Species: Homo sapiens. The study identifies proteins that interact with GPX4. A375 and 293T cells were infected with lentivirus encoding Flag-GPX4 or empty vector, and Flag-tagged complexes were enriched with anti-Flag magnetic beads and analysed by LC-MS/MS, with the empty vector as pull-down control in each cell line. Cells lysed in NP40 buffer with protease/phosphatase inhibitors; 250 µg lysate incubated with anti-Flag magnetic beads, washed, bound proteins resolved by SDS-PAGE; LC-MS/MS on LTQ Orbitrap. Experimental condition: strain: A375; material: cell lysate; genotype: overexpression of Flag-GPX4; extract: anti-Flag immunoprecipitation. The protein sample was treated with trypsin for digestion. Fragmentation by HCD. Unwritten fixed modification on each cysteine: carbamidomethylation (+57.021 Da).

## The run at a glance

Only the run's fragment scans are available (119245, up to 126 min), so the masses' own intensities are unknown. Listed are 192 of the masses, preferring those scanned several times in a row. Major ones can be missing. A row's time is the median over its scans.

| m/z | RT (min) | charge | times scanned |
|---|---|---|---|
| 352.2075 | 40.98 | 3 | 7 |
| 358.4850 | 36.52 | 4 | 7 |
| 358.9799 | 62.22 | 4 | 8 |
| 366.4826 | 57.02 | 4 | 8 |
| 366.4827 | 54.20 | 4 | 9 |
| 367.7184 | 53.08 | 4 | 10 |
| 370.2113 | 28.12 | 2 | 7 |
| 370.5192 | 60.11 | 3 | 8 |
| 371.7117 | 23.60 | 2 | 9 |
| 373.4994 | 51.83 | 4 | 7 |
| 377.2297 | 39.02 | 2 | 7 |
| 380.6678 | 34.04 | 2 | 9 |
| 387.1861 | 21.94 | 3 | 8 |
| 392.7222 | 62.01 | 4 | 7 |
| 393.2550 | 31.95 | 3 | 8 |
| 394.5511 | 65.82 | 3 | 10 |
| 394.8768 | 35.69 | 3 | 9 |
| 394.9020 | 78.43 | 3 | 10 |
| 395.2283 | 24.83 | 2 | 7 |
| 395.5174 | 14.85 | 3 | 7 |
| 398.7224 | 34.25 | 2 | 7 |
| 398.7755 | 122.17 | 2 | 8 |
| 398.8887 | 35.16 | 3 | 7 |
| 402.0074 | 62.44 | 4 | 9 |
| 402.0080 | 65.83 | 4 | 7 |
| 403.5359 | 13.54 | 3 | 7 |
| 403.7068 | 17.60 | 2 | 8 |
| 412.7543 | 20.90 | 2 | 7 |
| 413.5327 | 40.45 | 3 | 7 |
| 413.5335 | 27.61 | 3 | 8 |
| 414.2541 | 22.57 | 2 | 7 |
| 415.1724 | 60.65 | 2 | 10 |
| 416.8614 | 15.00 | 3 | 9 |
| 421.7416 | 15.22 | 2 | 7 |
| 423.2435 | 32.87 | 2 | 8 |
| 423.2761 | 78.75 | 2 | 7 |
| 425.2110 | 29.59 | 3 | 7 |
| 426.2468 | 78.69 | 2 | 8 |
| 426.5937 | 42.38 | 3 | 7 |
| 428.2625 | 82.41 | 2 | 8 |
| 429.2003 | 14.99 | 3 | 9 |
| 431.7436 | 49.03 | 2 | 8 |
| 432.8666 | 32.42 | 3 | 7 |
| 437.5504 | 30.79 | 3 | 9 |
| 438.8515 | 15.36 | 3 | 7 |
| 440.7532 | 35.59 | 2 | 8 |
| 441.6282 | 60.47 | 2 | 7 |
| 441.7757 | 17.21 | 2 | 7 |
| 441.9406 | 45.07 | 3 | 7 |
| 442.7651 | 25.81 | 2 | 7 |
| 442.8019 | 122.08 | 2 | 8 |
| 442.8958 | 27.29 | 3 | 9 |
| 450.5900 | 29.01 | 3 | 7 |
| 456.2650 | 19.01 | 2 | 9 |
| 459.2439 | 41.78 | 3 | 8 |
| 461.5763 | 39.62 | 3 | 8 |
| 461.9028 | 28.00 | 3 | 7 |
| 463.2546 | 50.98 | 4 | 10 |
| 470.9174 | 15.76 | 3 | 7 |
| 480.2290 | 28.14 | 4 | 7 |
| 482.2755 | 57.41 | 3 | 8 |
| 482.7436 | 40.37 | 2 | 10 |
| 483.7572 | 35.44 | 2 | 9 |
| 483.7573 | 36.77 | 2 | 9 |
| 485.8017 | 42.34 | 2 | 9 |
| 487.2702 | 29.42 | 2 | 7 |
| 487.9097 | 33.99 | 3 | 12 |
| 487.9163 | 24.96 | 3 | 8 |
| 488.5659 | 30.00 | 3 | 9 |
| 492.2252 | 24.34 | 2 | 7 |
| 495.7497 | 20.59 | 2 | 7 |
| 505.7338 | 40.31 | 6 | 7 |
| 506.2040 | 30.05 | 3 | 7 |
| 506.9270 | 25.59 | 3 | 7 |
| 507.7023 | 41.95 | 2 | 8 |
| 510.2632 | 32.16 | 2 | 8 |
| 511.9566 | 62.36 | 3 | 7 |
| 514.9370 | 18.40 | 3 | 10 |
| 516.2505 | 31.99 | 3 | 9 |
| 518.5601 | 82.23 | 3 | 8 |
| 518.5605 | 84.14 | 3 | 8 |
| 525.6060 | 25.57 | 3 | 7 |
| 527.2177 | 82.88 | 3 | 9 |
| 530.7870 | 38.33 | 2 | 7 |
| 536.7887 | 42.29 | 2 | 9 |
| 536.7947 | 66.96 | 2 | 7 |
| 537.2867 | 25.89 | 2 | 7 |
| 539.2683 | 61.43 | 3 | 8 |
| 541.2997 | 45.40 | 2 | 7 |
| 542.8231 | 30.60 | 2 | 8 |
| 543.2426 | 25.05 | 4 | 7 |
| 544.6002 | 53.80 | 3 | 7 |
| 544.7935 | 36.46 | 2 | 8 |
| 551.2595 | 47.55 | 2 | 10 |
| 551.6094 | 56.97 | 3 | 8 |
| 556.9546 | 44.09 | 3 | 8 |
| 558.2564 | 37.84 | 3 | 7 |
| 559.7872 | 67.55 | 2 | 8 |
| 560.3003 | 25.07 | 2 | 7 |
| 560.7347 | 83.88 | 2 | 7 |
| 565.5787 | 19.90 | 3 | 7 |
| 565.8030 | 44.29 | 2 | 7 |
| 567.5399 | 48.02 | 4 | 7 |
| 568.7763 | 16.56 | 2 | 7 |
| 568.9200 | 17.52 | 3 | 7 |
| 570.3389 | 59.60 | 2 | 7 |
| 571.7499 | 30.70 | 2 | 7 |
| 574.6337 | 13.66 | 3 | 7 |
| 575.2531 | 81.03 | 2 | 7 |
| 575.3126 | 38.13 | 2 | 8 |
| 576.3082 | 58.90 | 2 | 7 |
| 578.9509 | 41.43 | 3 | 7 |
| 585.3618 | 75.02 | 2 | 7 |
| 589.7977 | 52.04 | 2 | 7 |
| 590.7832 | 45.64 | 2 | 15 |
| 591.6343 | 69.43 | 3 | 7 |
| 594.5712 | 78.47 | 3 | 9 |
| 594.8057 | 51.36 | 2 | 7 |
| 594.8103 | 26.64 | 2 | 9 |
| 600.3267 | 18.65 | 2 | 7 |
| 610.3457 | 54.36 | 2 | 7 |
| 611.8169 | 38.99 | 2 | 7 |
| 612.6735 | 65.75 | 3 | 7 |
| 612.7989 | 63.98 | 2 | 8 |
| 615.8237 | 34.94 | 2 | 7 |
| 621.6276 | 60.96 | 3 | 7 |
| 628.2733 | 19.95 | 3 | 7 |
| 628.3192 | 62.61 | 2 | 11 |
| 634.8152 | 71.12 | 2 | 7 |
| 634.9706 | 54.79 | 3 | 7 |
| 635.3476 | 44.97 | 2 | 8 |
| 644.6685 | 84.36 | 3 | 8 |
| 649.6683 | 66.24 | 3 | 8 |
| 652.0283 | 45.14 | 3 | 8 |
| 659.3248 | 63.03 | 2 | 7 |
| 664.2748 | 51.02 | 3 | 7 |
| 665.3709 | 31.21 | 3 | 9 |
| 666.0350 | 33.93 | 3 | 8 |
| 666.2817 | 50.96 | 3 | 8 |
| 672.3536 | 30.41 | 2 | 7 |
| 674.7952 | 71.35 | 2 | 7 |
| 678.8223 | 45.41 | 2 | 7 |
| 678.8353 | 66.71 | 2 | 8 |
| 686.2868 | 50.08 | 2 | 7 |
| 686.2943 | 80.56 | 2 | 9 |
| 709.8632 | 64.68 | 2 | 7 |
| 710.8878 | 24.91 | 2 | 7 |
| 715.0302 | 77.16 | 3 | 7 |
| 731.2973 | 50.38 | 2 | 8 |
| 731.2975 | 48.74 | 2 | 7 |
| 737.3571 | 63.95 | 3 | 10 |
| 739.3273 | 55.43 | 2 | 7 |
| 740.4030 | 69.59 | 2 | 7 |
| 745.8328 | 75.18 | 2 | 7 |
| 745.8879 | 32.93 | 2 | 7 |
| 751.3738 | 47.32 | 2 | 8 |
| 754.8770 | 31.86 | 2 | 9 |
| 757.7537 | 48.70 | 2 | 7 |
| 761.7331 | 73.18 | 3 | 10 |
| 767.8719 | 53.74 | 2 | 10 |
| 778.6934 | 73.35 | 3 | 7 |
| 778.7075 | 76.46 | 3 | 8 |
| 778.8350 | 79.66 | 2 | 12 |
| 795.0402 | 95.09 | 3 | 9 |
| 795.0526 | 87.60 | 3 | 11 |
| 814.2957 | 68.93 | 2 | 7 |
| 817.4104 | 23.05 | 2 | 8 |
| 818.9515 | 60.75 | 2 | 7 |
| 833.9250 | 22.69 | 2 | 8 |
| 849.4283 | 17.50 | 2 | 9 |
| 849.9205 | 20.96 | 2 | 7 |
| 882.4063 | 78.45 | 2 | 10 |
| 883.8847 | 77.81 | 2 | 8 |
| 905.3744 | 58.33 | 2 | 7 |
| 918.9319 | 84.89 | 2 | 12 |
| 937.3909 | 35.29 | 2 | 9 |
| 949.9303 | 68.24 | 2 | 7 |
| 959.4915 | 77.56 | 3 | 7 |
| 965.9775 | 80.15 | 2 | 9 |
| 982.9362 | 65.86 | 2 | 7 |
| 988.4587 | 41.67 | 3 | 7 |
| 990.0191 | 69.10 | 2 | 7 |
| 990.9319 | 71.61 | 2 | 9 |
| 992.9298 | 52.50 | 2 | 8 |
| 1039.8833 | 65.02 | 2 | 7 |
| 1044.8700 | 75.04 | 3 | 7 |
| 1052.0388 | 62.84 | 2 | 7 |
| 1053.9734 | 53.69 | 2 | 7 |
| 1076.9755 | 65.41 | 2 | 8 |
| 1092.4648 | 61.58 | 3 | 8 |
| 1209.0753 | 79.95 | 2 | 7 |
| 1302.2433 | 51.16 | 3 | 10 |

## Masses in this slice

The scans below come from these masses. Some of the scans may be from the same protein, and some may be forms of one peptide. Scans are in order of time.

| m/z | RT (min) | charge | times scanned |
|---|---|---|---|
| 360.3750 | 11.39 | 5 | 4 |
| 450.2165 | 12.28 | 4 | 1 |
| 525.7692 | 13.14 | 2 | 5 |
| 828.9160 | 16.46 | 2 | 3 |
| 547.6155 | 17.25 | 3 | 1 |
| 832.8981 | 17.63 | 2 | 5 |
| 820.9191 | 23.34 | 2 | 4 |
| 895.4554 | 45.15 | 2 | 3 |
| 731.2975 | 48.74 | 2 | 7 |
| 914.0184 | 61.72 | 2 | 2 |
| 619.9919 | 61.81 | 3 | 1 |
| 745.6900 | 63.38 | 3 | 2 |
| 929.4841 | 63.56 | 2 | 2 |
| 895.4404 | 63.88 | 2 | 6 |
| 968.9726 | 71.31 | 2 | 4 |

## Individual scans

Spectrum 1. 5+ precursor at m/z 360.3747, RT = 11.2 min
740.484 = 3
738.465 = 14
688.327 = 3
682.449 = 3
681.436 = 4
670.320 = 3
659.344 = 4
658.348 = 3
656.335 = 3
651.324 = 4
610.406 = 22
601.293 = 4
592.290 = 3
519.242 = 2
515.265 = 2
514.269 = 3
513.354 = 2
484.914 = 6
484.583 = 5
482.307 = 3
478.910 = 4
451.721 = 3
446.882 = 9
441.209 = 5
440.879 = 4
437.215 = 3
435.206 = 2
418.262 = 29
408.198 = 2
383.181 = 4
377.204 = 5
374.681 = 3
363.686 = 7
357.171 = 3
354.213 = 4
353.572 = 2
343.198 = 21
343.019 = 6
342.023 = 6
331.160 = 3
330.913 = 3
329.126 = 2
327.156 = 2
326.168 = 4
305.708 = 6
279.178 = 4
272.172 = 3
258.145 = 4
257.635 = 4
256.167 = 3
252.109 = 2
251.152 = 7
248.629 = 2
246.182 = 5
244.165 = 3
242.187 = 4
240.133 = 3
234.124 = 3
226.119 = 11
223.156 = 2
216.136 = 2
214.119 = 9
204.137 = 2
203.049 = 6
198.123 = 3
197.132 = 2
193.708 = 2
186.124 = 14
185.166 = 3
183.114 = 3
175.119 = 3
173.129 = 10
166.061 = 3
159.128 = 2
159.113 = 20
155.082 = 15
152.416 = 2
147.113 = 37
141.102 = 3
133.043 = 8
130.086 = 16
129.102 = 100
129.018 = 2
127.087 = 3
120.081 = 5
Top candidate: CSVLHEGLHNHHTEK, 0.99
Assignments: 129.102 [y1-H2O], 130.086 [y1-NH3], 133.043 [a1], 147.113 [y1], 248.629 [y4-H2O++], 257.635 [y4++], 258.145 [y2-H2O], 326.168 [y5++], 329.126 [b3-H2O], 377.204 [y3], 383.181 [y6++], 437.215 [internal LHEG], 446.882 [y11+++], 451.721 [y7++], 484.583 [y12+++], 484.914 [y12+++ iso1], 514.269 [y4], 592.290 [y10-H2O++], 601.293 [y10++], 651.324 [y5]

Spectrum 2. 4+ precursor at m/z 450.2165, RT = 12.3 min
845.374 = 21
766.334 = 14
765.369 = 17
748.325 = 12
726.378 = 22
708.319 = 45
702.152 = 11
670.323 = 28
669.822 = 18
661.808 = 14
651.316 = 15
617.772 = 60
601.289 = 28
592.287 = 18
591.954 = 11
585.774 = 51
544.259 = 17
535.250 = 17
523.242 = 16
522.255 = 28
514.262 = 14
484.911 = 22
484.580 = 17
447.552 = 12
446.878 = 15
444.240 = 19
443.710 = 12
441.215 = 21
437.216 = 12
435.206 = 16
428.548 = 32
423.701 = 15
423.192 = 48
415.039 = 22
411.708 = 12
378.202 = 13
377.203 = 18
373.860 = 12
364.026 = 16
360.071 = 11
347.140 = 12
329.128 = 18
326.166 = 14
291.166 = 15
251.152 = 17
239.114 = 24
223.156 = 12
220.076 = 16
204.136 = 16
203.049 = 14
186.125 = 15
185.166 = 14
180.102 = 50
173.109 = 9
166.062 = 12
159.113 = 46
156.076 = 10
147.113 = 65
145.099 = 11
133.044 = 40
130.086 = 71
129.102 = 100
The same neutral mass as scan 1, at another charge. The peaks in common include that scan's y1, y3, y4, y5, y5++, y10++, y11+++ and y12+++.
Top candidate: CSVLHEGLHNHHTEK, 0.99
Assignments: 129.102 [y1-H2O], 130.086 [y1-NH3], 133.044 [a1], 147.113 [y1], 180.102 [y3-H2O++], 220.076 [a2], 326.166 [y5++], 329.128 [b3-H2O], 347.140 [b3], 377.203 [y3], 437.216 [internal LHEG], 446.878 [y11+++], 484.580 [y12+++], 484.911 [y12+++ iso1], 514.262 [y4], 592.287 [y10-H2O++], 601.289 [y10++], 651.316 [y5], 669.822 [y11++], 670.323 [y11++ iso1], 708.319 [b6-H2O], 748.325 [y6-NH3], 765.369 [y6]

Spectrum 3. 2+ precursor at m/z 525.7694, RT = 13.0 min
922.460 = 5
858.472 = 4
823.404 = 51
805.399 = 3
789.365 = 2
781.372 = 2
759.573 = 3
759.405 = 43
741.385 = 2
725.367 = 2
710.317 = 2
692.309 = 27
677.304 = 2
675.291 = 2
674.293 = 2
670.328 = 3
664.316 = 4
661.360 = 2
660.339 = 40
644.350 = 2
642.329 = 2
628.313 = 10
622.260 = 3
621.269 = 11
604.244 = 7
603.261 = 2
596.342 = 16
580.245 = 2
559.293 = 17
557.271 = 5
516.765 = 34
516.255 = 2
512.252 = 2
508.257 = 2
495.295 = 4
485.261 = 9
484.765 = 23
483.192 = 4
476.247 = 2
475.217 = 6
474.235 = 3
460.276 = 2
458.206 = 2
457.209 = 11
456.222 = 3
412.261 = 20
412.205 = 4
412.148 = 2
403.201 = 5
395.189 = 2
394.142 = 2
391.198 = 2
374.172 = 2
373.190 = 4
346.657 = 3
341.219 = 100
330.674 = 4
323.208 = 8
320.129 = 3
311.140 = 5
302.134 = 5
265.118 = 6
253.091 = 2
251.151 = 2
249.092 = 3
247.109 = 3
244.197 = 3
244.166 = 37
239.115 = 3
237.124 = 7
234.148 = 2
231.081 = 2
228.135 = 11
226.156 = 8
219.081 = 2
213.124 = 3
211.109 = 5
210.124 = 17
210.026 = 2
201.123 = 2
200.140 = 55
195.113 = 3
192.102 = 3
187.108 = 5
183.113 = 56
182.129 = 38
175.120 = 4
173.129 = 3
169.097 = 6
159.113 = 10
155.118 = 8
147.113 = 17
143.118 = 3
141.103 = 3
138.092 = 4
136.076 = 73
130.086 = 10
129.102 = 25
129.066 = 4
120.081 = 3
Top candidate: QVYTM(ox)APPK, 0.99
Assignments: 129.102 [y1-H2O], 130.086 [y1-NH3], 136.076 [immonium Y], 141.103 [internal AP-CO], 147.113 [y1], 169.097 [internal AP], 195.113 [internal PP], 200.140 [a2], 210.124 [b2-H2O], 211.109 [b2-NH3], 219.081 [internal M(ox)A], 226.156 [y2-H2O], 228.135 [b2], 231.081 [internal TM(ox)-H2O], 237.124 [internal YT-CO], 244.166 [y2], 247.109 [internal YT-H2O], 249.092 [internal TM(ox)], 265.118 [internal YT], 320.129 [internal TM(ox)A], 323.208 [y3-H2O], 330.674 [y6++], 341.219 [y3], 373.190 [b3-H2O], 374.172 [b3-NH3], 391.198 [b3], 403.201 [y7-H2O++], 412.205 [y7++], 412.261 [y4], 474.235 [b4-H2O], 475.217 [b4-NH3], 483.192 [internal YTM(ox)A], 495.295 [y5-CH4SO], 516.765 [precursor-H2O++], 559.293 [y5], 596.342 [y6-CH4SO], 621.269 [b5-H2O], 622.260 [b5-NH3], 642.329 [y6-H2O], 660.339 [y6], 692.309 [b6-H2O], 710.317 [b6], 759.405 [y7-CH4SO], 789.365 [b7-H2O], 805.399 [y7-H2O], 823.404 [y7], 858.472 [y8-CH4SO]

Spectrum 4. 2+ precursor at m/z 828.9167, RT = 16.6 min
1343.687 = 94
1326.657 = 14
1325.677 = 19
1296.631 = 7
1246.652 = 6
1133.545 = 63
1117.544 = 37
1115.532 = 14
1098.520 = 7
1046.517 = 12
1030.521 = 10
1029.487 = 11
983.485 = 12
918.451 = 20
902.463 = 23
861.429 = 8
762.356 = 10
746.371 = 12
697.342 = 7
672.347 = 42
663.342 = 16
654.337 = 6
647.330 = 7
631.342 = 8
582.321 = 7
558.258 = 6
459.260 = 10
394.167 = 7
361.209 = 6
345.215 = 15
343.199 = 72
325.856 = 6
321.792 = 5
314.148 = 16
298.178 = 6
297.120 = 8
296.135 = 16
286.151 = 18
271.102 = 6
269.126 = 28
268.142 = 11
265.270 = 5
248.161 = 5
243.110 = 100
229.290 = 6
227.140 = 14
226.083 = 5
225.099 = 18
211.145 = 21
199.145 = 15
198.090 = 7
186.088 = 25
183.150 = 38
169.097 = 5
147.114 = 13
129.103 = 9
Top candidate: no peptide assigned

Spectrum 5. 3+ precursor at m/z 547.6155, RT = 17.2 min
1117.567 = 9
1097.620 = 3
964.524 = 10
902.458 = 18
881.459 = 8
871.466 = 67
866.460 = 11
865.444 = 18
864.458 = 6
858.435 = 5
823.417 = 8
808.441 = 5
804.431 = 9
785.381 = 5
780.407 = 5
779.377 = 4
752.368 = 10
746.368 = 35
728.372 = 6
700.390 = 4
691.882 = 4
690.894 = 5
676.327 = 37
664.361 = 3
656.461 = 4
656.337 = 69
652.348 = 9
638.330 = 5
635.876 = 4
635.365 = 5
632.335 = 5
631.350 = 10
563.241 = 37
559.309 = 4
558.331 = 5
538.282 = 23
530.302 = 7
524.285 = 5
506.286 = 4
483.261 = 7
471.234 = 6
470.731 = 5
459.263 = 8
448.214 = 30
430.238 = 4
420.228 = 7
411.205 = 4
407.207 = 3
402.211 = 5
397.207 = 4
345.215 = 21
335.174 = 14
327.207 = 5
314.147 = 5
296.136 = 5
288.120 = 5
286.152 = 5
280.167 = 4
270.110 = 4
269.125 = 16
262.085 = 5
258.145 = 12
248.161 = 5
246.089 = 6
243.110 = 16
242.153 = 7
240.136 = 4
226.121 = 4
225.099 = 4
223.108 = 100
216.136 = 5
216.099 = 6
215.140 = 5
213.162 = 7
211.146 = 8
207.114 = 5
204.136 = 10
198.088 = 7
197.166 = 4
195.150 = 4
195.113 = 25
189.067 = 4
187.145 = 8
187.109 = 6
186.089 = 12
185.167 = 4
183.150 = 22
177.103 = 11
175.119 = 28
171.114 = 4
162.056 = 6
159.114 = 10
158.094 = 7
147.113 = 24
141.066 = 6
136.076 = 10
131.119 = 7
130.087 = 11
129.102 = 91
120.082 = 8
Top candidate: ANGAPISQGVDTANPTK, 0.99
Assignments: 129.102 [y1-H2O], 130.087 [y1-NH3], 147.113 [y1], 158.094 [a2], 186.089 [b2], 225.099 [b3-H2O], 243.110 [b3], 248.161 [y2], 286.152 [a4], 296.136 [b4-H2O], 314.147 [b4], 327.207 [y3-H2O], 345.215 [y3], 411.205 [b5], 459.263 [y4], 524.285 [b6], 530.302 [y5], 631.350 [y6], 664.361 [y13++], 728.372 [y15++], 746.368 [y7], 779.377 [b9-NH3], 902.458 [y9], 1117.567 [y11]

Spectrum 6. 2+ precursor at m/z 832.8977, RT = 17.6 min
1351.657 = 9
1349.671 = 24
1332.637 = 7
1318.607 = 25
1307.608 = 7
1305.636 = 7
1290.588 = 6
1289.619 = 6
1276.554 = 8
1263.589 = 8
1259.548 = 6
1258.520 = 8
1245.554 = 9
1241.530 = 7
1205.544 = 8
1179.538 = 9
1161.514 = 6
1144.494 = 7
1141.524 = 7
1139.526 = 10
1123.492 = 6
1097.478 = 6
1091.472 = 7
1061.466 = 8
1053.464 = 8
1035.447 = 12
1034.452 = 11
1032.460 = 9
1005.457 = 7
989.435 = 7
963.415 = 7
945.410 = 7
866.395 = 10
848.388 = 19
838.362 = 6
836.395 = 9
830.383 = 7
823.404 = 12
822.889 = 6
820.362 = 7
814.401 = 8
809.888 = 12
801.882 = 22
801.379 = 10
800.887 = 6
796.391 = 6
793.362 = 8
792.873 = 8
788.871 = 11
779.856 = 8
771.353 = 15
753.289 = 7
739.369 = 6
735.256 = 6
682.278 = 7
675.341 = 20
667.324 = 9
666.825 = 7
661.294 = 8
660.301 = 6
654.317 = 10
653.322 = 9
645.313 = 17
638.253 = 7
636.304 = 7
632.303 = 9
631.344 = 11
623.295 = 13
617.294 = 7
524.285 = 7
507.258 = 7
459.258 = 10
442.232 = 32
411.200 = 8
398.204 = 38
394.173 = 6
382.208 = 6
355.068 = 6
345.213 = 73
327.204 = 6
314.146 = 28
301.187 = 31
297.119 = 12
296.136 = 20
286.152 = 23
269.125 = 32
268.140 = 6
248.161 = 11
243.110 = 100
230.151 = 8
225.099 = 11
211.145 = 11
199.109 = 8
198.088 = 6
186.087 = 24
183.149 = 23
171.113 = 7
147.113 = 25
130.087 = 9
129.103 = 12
Relative to scan 5, the neutral mass is about 23.96 Da heavier. Recurring here: scan 5's b4, b5, b6, y1, y2, y3, y4 and y6. Moved by the same mass: scan 5's y11 to 1141.524.
Top candidate: ANGAPISQGVDTANPTK, carrying an aluminium ion in place of three protons (+23.958 Da) at an undetermined site, 0.90
Assignments: 129.103 [y1-H2O], 130.087 [y1-NH3], 147.113 [y1], 186.087 [b2], 225.099 [b3-H2O], 230.151 [y2-H2O], 243.110 [b3], 248.161 [y2], 286.152 [a4], 296.136 [b4-H2O], 297.119 [b4-NH3], 314.146 [b4], 327.204 [y3-H2O], 345.213 [y3], 394.173 [b5-NH3], 411.200 [b5], 442.232 [y4-NH3], 459.258 [y4], 507.258 [b6-NH3], 524.285 [b6], 631.344 [y6], 667.324 [y13-H2O++], 739.369 [b8], 788.871 [y16-NH3++], 796.391 [b9], 1034.452 [b11], 1035.447 [b11 iso1], 1123.492 [y11-H2O], 1141.524 [y11], 1351.657 [y13]

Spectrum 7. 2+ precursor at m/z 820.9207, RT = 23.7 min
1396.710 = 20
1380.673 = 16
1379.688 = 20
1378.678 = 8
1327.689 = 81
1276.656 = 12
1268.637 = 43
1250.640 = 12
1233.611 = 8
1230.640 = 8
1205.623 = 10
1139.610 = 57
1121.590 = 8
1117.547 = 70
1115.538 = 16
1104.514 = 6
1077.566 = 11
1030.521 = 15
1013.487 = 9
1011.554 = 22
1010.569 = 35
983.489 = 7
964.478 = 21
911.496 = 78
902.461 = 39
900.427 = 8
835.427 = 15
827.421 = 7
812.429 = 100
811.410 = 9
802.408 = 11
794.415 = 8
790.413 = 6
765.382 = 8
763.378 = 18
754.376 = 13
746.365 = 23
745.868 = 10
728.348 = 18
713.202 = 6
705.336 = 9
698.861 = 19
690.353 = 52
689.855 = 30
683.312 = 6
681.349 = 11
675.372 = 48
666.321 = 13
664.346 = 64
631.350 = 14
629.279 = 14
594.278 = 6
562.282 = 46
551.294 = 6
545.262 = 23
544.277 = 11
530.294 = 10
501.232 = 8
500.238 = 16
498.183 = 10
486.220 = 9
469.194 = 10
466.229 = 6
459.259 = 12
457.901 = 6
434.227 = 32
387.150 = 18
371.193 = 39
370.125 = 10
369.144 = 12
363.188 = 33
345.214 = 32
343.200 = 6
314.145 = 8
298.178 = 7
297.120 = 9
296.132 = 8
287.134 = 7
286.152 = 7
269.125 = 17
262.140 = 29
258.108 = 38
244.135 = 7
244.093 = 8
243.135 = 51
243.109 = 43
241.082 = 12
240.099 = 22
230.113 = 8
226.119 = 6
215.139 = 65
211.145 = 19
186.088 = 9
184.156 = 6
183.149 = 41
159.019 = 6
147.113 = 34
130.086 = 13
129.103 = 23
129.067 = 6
The same neutral mass as scan 5, at another charge, but 6 min later. The peaks in common include scan 5's y3, y4, y5, y6, y7, y9, y11 and y13++.
Top candidate: ANGAPISQGVDTANPTK, 0.99
Assignments: 129.103 [y1-H2O], 130.086 [y1-NH3], 147.113 [y1], 186.088 [b2], 226.119 [internal GAP], 243.109 [b3], 269.125 [internal TAN-H2O], 286.152 [a4], 287.134 [internal TAN], 296.132 [b4-H2O], 297.120 [b4-NH3], 298.178 [internal PIS], 314.145 [b4], 345.214 [y3], 459.259 [y4], 530.294 [y5], 594.278 [b7-NH3], 631.350 [y6], 664.346 [y13++], 728.348 [y7-H2O], 746.365 [y7], 827.421 [y8-H2O], 902.461 [y9], 1013.487 [y10-NH3], 1030.521 [y10], 1117.547 [y11], 1230.640 [y12], 1327.689 [y13]

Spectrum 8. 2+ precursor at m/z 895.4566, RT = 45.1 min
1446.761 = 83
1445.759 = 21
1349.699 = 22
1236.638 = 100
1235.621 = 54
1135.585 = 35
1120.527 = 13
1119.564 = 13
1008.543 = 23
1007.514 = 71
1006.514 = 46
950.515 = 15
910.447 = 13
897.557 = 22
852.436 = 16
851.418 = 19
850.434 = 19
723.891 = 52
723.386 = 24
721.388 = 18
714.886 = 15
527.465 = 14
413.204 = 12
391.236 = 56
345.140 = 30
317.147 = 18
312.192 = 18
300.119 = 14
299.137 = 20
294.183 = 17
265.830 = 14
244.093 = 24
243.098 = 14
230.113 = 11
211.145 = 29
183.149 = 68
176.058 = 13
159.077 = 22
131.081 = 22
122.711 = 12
Top candidate: ADGTPITQGVETTQPFK, 0.99
Assignments: 159.077 [a2], 244.093 [b3], 294.183 [y2], 312.192 [internal TPI], 317.147 [a4], 345.140 [b4], 391.236 [y3], 714.886 [y13-NH3++], 721.388 [y6], 723.386 [y13++], 850.434 [y7], 851.418 [y16-NH3++], 1006.514 [y9], 1235.621 [y11], 1445.759 [y13]

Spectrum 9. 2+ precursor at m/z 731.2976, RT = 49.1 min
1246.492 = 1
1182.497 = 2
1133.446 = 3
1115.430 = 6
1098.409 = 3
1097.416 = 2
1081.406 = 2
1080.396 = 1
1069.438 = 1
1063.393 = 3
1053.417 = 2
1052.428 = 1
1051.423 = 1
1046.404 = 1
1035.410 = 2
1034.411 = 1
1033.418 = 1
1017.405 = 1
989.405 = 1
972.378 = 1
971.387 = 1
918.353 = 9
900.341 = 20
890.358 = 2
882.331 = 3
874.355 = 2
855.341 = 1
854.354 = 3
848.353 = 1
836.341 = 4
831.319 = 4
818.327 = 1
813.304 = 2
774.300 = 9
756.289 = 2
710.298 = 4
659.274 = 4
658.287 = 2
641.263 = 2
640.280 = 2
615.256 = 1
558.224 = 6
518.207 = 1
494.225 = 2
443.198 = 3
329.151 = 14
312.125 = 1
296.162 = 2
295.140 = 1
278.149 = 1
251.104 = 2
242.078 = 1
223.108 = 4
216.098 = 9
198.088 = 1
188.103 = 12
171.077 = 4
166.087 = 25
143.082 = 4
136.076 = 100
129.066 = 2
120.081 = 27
Top candidate: NTPPTM(ox)DTDGSYF, 0.95
Assignments: 120.081 [immonium F], 136.076 [immonium Y], 166.087 [y1], 188.103 [a2], 198.088 [b2-H2O], 216.098 [b2], 223.108 [internal SY-CO], 251.104 [internal SY], 278.149 [internal TPP-H2O], 295.140 [b3-H2O], 296.162 [internal TPP], 329.151 [y2], 443.198 [internal PPTM(ox)], 494.225 [b5-NH3], 558.224 [internal PPTM(ox)D], 640.280 [b6-H2O], 641.263 [b6-NH3], 658.287 [b6], 659.274 [internal PPTM(ox)DT], 756.289 [b7-NH3], 874.355 [b8], 971.387 [b9-H2O], 972.378 [b9-NH3], 989.405 [b9], 1046.404 [b10], 1115.430 [b11-H2O], 1133.446 [b11], 1182.497 [y11-CH4SO], 1246.492 [y11]

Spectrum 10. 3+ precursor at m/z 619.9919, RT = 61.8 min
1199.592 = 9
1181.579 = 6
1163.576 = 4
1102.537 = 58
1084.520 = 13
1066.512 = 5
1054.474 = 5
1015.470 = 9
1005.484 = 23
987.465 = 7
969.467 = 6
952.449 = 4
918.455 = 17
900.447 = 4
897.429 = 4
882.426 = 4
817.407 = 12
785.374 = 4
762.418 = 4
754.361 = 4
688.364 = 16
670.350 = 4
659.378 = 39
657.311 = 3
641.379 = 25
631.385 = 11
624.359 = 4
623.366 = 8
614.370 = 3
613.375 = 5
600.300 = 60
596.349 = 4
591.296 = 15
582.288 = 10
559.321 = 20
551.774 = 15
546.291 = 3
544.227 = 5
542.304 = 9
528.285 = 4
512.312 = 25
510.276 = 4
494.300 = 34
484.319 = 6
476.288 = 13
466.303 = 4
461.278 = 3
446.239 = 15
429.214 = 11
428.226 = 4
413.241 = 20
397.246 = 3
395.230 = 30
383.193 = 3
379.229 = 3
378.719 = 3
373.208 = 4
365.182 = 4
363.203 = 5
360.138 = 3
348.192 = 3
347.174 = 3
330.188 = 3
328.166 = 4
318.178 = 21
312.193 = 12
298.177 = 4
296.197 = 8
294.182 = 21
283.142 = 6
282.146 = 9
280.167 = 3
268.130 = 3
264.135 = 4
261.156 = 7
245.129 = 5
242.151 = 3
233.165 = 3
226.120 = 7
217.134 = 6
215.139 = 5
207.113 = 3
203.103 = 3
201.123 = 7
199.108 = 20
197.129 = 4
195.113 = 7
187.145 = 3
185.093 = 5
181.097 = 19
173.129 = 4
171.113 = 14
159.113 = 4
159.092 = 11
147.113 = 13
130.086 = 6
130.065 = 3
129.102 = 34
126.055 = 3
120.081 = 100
Top candidate: PTLTVFPPSTEELQGNK, 0.99
Assignments: 120.081 [immonium F], 129.102 [y1-H2O], 130.086 [y1-NH3], 147.113 [y1], 171.113 [a2], 173.129 [internal TV-CO], 181.097 [b2-H2O], 185.093 [internal PS], 187.145 [internal TL-CO], 195.113 [internal PP], 197.129 [internal TL-H2O], 199.108 [b2], 201.123 [internal TV], 215.139 [internal TL], 217.134 [internal FP-CO], 242.151 [internal LQ], 245.129 [internal FP], 261.156 [y2], 264.135 [internal PPS-H2O], 280.167 [y5++], 282.146 [internal PPS], 294.182 [b3-H2O], 312.193 [b3], 318.178 [y3], 348.192 [internal TVF], 360.138 [internal TEE], 383.193 [internal PPST], 395.230 [b4-H2O], 413.241 [b4], 428.226 [y4-H2O], 429.214 [y4-NH3], 446.239 [y4], 461.278 [internal LTVF], 494.300 [b5-H2O], 512.312 [b5], 544.227 [internal PSTEE], 551.774 [y10++], 559.321 [y5], 591.296 [y11-H2O++], 600.300 [y11++], 631.385 [a6], 657.311 [internal PSTEEL], 659.378 [b6], 670.350 [y6-H2O], 688.364 [y6], 817.407 [y7], 900.447 [y8-H2O], 918.455 [y8], 1005.484 [y9], 1084.520 [y10-H2O], 1102.537 [y10], 1181.579 [y11-H2O], 1199.592 [y11]

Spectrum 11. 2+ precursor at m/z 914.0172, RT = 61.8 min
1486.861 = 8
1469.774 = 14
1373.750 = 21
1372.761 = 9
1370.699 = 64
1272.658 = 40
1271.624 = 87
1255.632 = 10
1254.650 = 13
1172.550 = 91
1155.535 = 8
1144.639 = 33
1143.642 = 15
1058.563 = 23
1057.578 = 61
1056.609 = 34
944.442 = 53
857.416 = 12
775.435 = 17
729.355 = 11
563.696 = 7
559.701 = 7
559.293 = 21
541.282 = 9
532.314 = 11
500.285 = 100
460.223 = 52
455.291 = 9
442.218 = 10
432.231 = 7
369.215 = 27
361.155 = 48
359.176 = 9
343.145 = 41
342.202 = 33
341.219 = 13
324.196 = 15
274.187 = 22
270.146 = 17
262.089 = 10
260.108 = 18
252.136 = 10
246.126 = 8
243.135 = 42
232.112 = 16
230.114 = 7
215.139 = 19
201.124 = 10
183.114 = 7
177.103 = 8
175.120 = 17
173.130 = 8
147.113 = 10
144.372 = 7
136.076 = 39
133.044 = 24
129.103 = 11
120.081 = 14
Top candidate: EIVLTQSPAITAASLGQK, 0.90
Assignments: 129.103 [y1-H2O], 147.113 [y1], 215.139 [a2], 243.135 [b2], 324.196 [b3-H2O], 342.202 [b3], 455.291 [b4], 532.314 [y5], 775.435 [y8], 1056.609 [y11], 1143.642 [y12], 1372.761 [y14]

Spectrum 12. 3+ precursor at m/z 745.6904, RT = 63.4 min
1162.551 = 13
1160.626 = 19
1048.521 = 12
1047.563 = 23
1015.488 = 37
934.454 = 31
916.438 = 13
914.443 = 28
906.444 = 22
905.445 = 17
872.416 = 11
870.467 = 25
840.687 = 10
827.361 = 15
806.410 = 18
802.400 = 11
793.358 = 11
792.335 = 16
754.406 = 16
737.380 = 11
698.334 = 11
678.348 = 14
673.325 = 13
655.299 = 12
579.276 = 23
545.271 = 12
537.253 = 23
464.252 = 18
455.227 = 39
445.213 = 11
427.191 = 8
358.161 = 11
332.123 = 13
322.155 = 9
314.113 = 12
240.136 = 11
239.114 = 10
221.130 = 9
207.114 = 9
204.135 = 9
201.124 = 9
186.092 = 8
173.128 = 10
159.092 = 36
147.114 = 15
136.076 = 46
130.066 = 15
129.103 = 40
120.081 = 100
Top candidate: KETWQQGNTFTCSVLHEGL, 0.90
Assignments: 120.081 [immonium F], 159.092 [immonium W], 240.136 [b2-H2O], 455.227 [y4], 537.253 [b9++], 545.271 [b4], 673.325 [b5], 754.406 [y7], 914.443 [y8], 1015.488 [y9], 1162.551 [y10]

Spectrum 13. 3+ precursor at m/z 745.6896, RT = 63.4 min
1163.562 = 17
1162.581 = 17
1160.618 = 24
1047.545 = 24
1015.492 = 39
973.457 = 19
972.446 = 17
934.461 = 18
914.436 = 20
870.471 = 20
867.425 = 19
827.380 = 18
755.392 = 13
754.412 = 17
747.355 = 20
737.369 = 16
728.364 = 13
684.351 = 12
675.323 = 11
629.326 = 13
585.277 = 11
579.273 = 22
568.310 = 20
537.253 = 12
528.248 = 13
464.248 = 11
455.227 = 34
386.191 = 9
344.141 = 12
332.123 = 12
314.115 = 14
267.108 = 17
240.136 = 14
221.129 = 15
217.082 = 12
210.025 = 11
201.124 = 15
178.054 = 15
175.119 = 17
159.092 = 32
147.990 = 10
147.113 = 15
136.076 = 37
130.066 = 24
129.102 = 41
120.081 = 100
The same precursor as scan 12 and at about the same time. The peaks in common include that scan's b9++, y4, y7, y8 and y9.
Top candidate: KETWQQGNTFTCSVLHEGL, 0.90
Assignments: 120.081 [immonium F], 159.092 [immonium W], 240.136 [b2-H2O], 455.227 [y4], 528.248 [b4-NH3], 537.253 [b9++], 568.310 [y5], 754.412 [y7], 914.436 [y8], 972.446 [b8], 973.457 [b8 iso1], 1015.492 [y9]

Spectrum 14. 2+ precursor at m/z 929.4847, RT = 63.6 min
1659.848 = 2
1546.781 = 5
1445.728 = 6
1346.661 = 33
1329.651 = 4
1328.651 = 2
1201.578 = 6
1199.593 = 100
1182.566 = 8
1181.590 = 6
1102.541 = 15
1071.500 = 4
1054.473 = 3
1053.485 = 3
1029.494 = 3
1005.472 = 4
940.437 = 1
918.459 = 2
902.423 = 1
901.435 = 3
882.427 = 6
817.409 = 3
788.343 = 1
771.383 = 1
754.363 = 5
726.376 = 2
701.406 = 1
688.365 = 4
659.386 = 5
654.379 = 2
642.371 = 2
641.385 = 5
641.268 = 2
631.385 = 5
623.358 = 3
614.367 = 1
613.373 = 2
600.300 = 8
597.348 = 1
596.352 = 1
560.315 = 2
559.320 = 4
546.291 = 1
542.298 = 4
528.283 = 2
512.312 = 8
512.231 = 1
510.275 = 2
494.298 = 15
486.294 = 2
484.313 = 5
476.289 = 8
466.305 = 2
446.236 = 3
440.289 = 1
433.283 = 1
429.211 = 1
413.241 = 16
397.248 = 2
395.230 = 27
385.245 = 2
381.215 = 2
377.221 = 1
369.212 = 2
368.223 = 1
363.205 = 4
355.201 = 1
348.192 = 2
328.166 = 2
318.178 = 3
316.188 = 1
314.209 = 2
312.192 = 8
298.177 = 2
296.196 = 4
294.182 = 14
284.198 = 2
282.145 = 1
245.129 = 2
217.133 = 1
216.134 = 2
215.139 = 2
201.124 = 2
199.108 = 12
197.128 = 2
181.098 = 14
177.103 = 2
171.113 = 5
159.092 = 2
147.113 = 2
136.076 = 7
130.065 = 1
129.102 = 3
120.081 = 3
Same neutral mass as scan 10, at another charge, but 2 min later. The peaks in common include scan 10's y4, y5, y6, y7, y8, y10, y11 and y11++.
Top candidate: PTLTVFPPSTEELQGNK, 0.99
Assignments: 120.081 [immonium F], 129.102 [y1-H2O], 147.113 [y1], 171.113 [a2], 181.098 [b2-H2O], 197.128 [internal TL-H2O], 199.108 [b2], 201.124 [internal TV], 215.139 [internal TL], 217.133 [internal FP-CO], 245.129 [internal FP], 282.145 [internal PPS], 284.198 [a3], 294.182 [b3-H2O], 296.196 [internal LTV-H2O], 298.177 [internal TLT-H2O], 312.192 [b3], 314.209 [internal LTV], 316.188 [internal TLT], 318.178 [y3], 348.192 [internal TVF], 385.245 [a4], 395.230 [b4-H2O], 413.241 [b4], 429.211 [y4-NH3], 446.236 [y4], 484.313 [a5], 494.298 [b5-H2O], 512.312 [b5], 542.298 [y5-NH3], 559.320 [y5], 600.300 [y11++], 688.365 [y6], 817.409 [y7], 901.435 [y8-NH3], 918.459 [y8], 1102.541 [y10], 1181.590 [y11-H2O], 1182.566 [y11-NH3], 1199.593 [y11], 1328.651 [y12-H2O], 1346.661 [y12], 1445.728 [y13], 1546.781 [y14], 1659.848 [y15]

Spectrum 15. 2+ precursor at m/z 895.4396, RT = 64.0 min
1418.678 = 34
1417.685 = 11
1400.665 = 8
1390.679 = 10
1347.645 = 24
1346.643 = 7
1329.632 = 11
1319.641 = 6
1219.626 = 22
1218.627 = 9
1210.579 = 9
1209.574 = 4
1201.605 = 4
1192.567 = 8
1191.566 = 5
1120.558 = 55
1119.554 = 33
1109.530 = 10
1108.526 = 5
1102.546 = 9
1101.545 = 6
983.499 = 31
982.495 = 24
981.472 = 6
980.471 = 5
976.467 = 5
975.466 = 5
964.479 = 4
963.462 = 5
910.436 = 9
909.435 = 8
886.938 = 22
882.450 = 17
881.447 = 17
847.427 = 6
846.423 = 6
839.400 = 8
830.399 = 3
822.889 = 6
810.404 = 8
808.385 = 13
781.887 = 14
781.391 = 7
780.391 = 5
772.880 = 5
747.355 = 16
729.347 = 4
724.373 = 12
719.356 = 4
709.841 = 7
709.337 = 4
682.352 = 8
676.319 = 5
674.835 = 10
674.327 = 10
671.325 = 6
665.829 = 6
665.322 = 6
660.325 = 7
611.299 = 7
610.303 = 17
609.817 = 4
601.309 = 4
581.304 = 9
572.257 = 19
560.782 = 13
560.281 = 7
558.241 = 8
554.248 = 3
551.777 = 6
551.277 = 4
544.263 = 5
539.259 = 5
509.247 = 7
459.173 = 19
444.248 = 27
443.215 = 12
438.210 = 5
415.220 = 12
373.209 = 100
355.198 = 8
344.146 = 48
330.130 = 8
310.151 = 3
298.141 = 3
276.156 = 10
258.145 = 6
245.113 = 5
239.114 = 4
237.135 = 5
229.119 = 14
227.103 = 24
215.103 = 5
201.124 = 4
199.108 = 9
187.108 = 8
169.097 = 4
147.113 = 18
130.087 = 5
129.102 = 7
Top candidate: IDDVEVHTAQTHAPEK, 0.99
Assignments: 129.102 [y1-H2O], 130.087 [y1-NH3], 147.113 [y1], 169.097 [internal AP], 187.108 [internal DV-CO], 199.108 [internal PE-CO], 201.124 [a2], 215.103 [internal DV], 227.103 [internal PE], 229.119 [b2], 237.135 [internal VH], 239.114 [internal HT], 258.145 [y2-H2O], 276.156 [y2], 298.141 [internal APE], 310.151 [internal HTA], 330.130 [internal DDV], 344.146 [b3], 355.198 [y3-H2O], 373.209 [y3], 415.220 [a4], 438.210 [internal HTAQ], 443.215 [b4], 444.248 [y4], 459.173 [internal DDVE], 544.263 [a5], 551.277 [y10-H2O++], 554.248 [b5-H2O], 560.281 [y10++], 572.257 [b5], 581.304 [y5], 601.309 [y11-NH3++], 609.817 [y11++], 665.322 [y6-NH3], 665.829 [y12-NH3++], 671.325 [b6], 682.352 [y6], 709.337 [b13++], 772.880 [y14-NH3++], 780.391 [a7], 781.391 [y14++], 808.385 [b7], 810.404 [y7], 881.447 [y8], 882.450 [y8 iso1], 909.435 [b8], 910.436 [b8 iso1], 964.479 [y9-H2O], 980.471 [b9], 982.495 [y9], 1101.545 [y10-H2O], 1108.526 [b10], 1119.554 [y10], 1191.566 [b11-H2O], 1201.605 [y11-NH3], 1209.574 [b11], 1218.627 [y11], 1346.643 [b12], 1417.685 [b13]

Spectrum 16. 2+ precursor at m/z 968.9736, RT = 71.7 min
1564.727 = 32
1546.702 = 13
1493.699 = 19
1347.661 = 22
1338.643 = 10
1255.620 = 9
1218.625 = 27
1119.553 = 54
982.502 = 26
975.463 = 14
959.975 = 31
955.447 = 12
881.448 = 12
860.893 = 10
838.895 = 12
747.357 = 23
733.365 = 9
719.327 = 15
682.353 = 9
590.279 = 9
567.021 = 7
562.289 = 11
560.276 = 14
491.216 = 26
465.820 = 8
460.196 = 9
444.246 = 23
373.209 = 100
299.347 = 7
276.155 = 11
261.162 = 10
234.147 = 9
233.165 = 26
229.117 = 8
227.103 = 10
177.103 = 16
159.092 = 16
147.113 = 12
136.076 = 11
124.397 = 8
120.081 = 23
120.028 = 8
Compared with scan 15, this peptide measures about 147.07 Da heavier. The peaks in common include scan 15's y3, y4, y6, y8, y9, y10, y10++ and y11. Moved by the same mass: scan 15's b3 to 491.216 (b4 here), b4 to 590.279 (b5 here), b5 to 719.327 (b6 here), b7 to 955.447 (b8 here), b12 to 1493.699 (b13 here).
Top candidate: FIDDVEVHTAQTHAPEK, 0.99
Assignments: 120.081 [immonium F], 147.113 [y1], 227.103 [internal PE], 229.117 [internal ID], 233.165 [a2], 261.162 [b2], 276.155 [y2], 373.209 [y3], 444.246 [y4], 491.216 [b4], 560.276 [y10++], 562.289 [a5], 590.279 [b5], 682.353 [y6], 719.327 [b6], 747.357 [b13++], 838.895 [y15++], 881.448 [y8], 955.447 [b8], 959.975 [precursor-H2O++], 982.502 [y9], 1119.553 [y10], 1218.625 [y11], 1338.643 [b12-H2O], 1347.661 [y12], 1493.699 [b13], 1546.702 [b14-H2O], 1564.727 [b14]

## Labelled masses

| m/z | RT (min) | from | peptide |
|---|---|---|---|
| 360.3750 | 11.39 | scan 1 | CSVLHEGLHNHHTEK |
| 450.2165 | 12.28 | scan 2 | CSVLHEGLHNHHTEK |
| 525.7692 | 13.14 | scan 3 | QVYTM(ox)APPK |
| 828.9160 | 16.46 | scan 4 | unassigned |
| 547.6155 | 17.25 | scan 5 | ANGAPISQGVDTANPTK |
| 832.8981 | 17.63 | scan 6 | ANGAPISQGVDTANPTK, carrying an aluminium ion in place of three protons (+23.958 Da) at an undetermined site |
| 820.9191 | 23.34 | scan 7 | ANGAPISQGVDTANPTK |
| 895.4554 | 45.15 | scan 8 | ADGTPITQGVETTQPFK |
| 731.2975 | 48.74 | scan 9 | NTPPTM(ox)DTDGSYF |
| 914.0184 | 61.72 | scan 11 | EIVLTQSPAITAASLGQK |
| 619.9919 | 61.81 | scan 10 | PTLTVFPPSTEELQGNK |
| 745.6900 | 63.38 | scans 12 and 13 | KETWQQGNTFTCSVLHEGL |
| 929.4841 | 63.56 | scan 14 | PTLTVFPPSTEELQGNK |
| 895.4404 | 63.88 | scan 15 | IDDVEVHTAQTHAPEK |
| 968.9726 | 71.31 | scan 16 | FIDDVEVHTAQTHAPEK |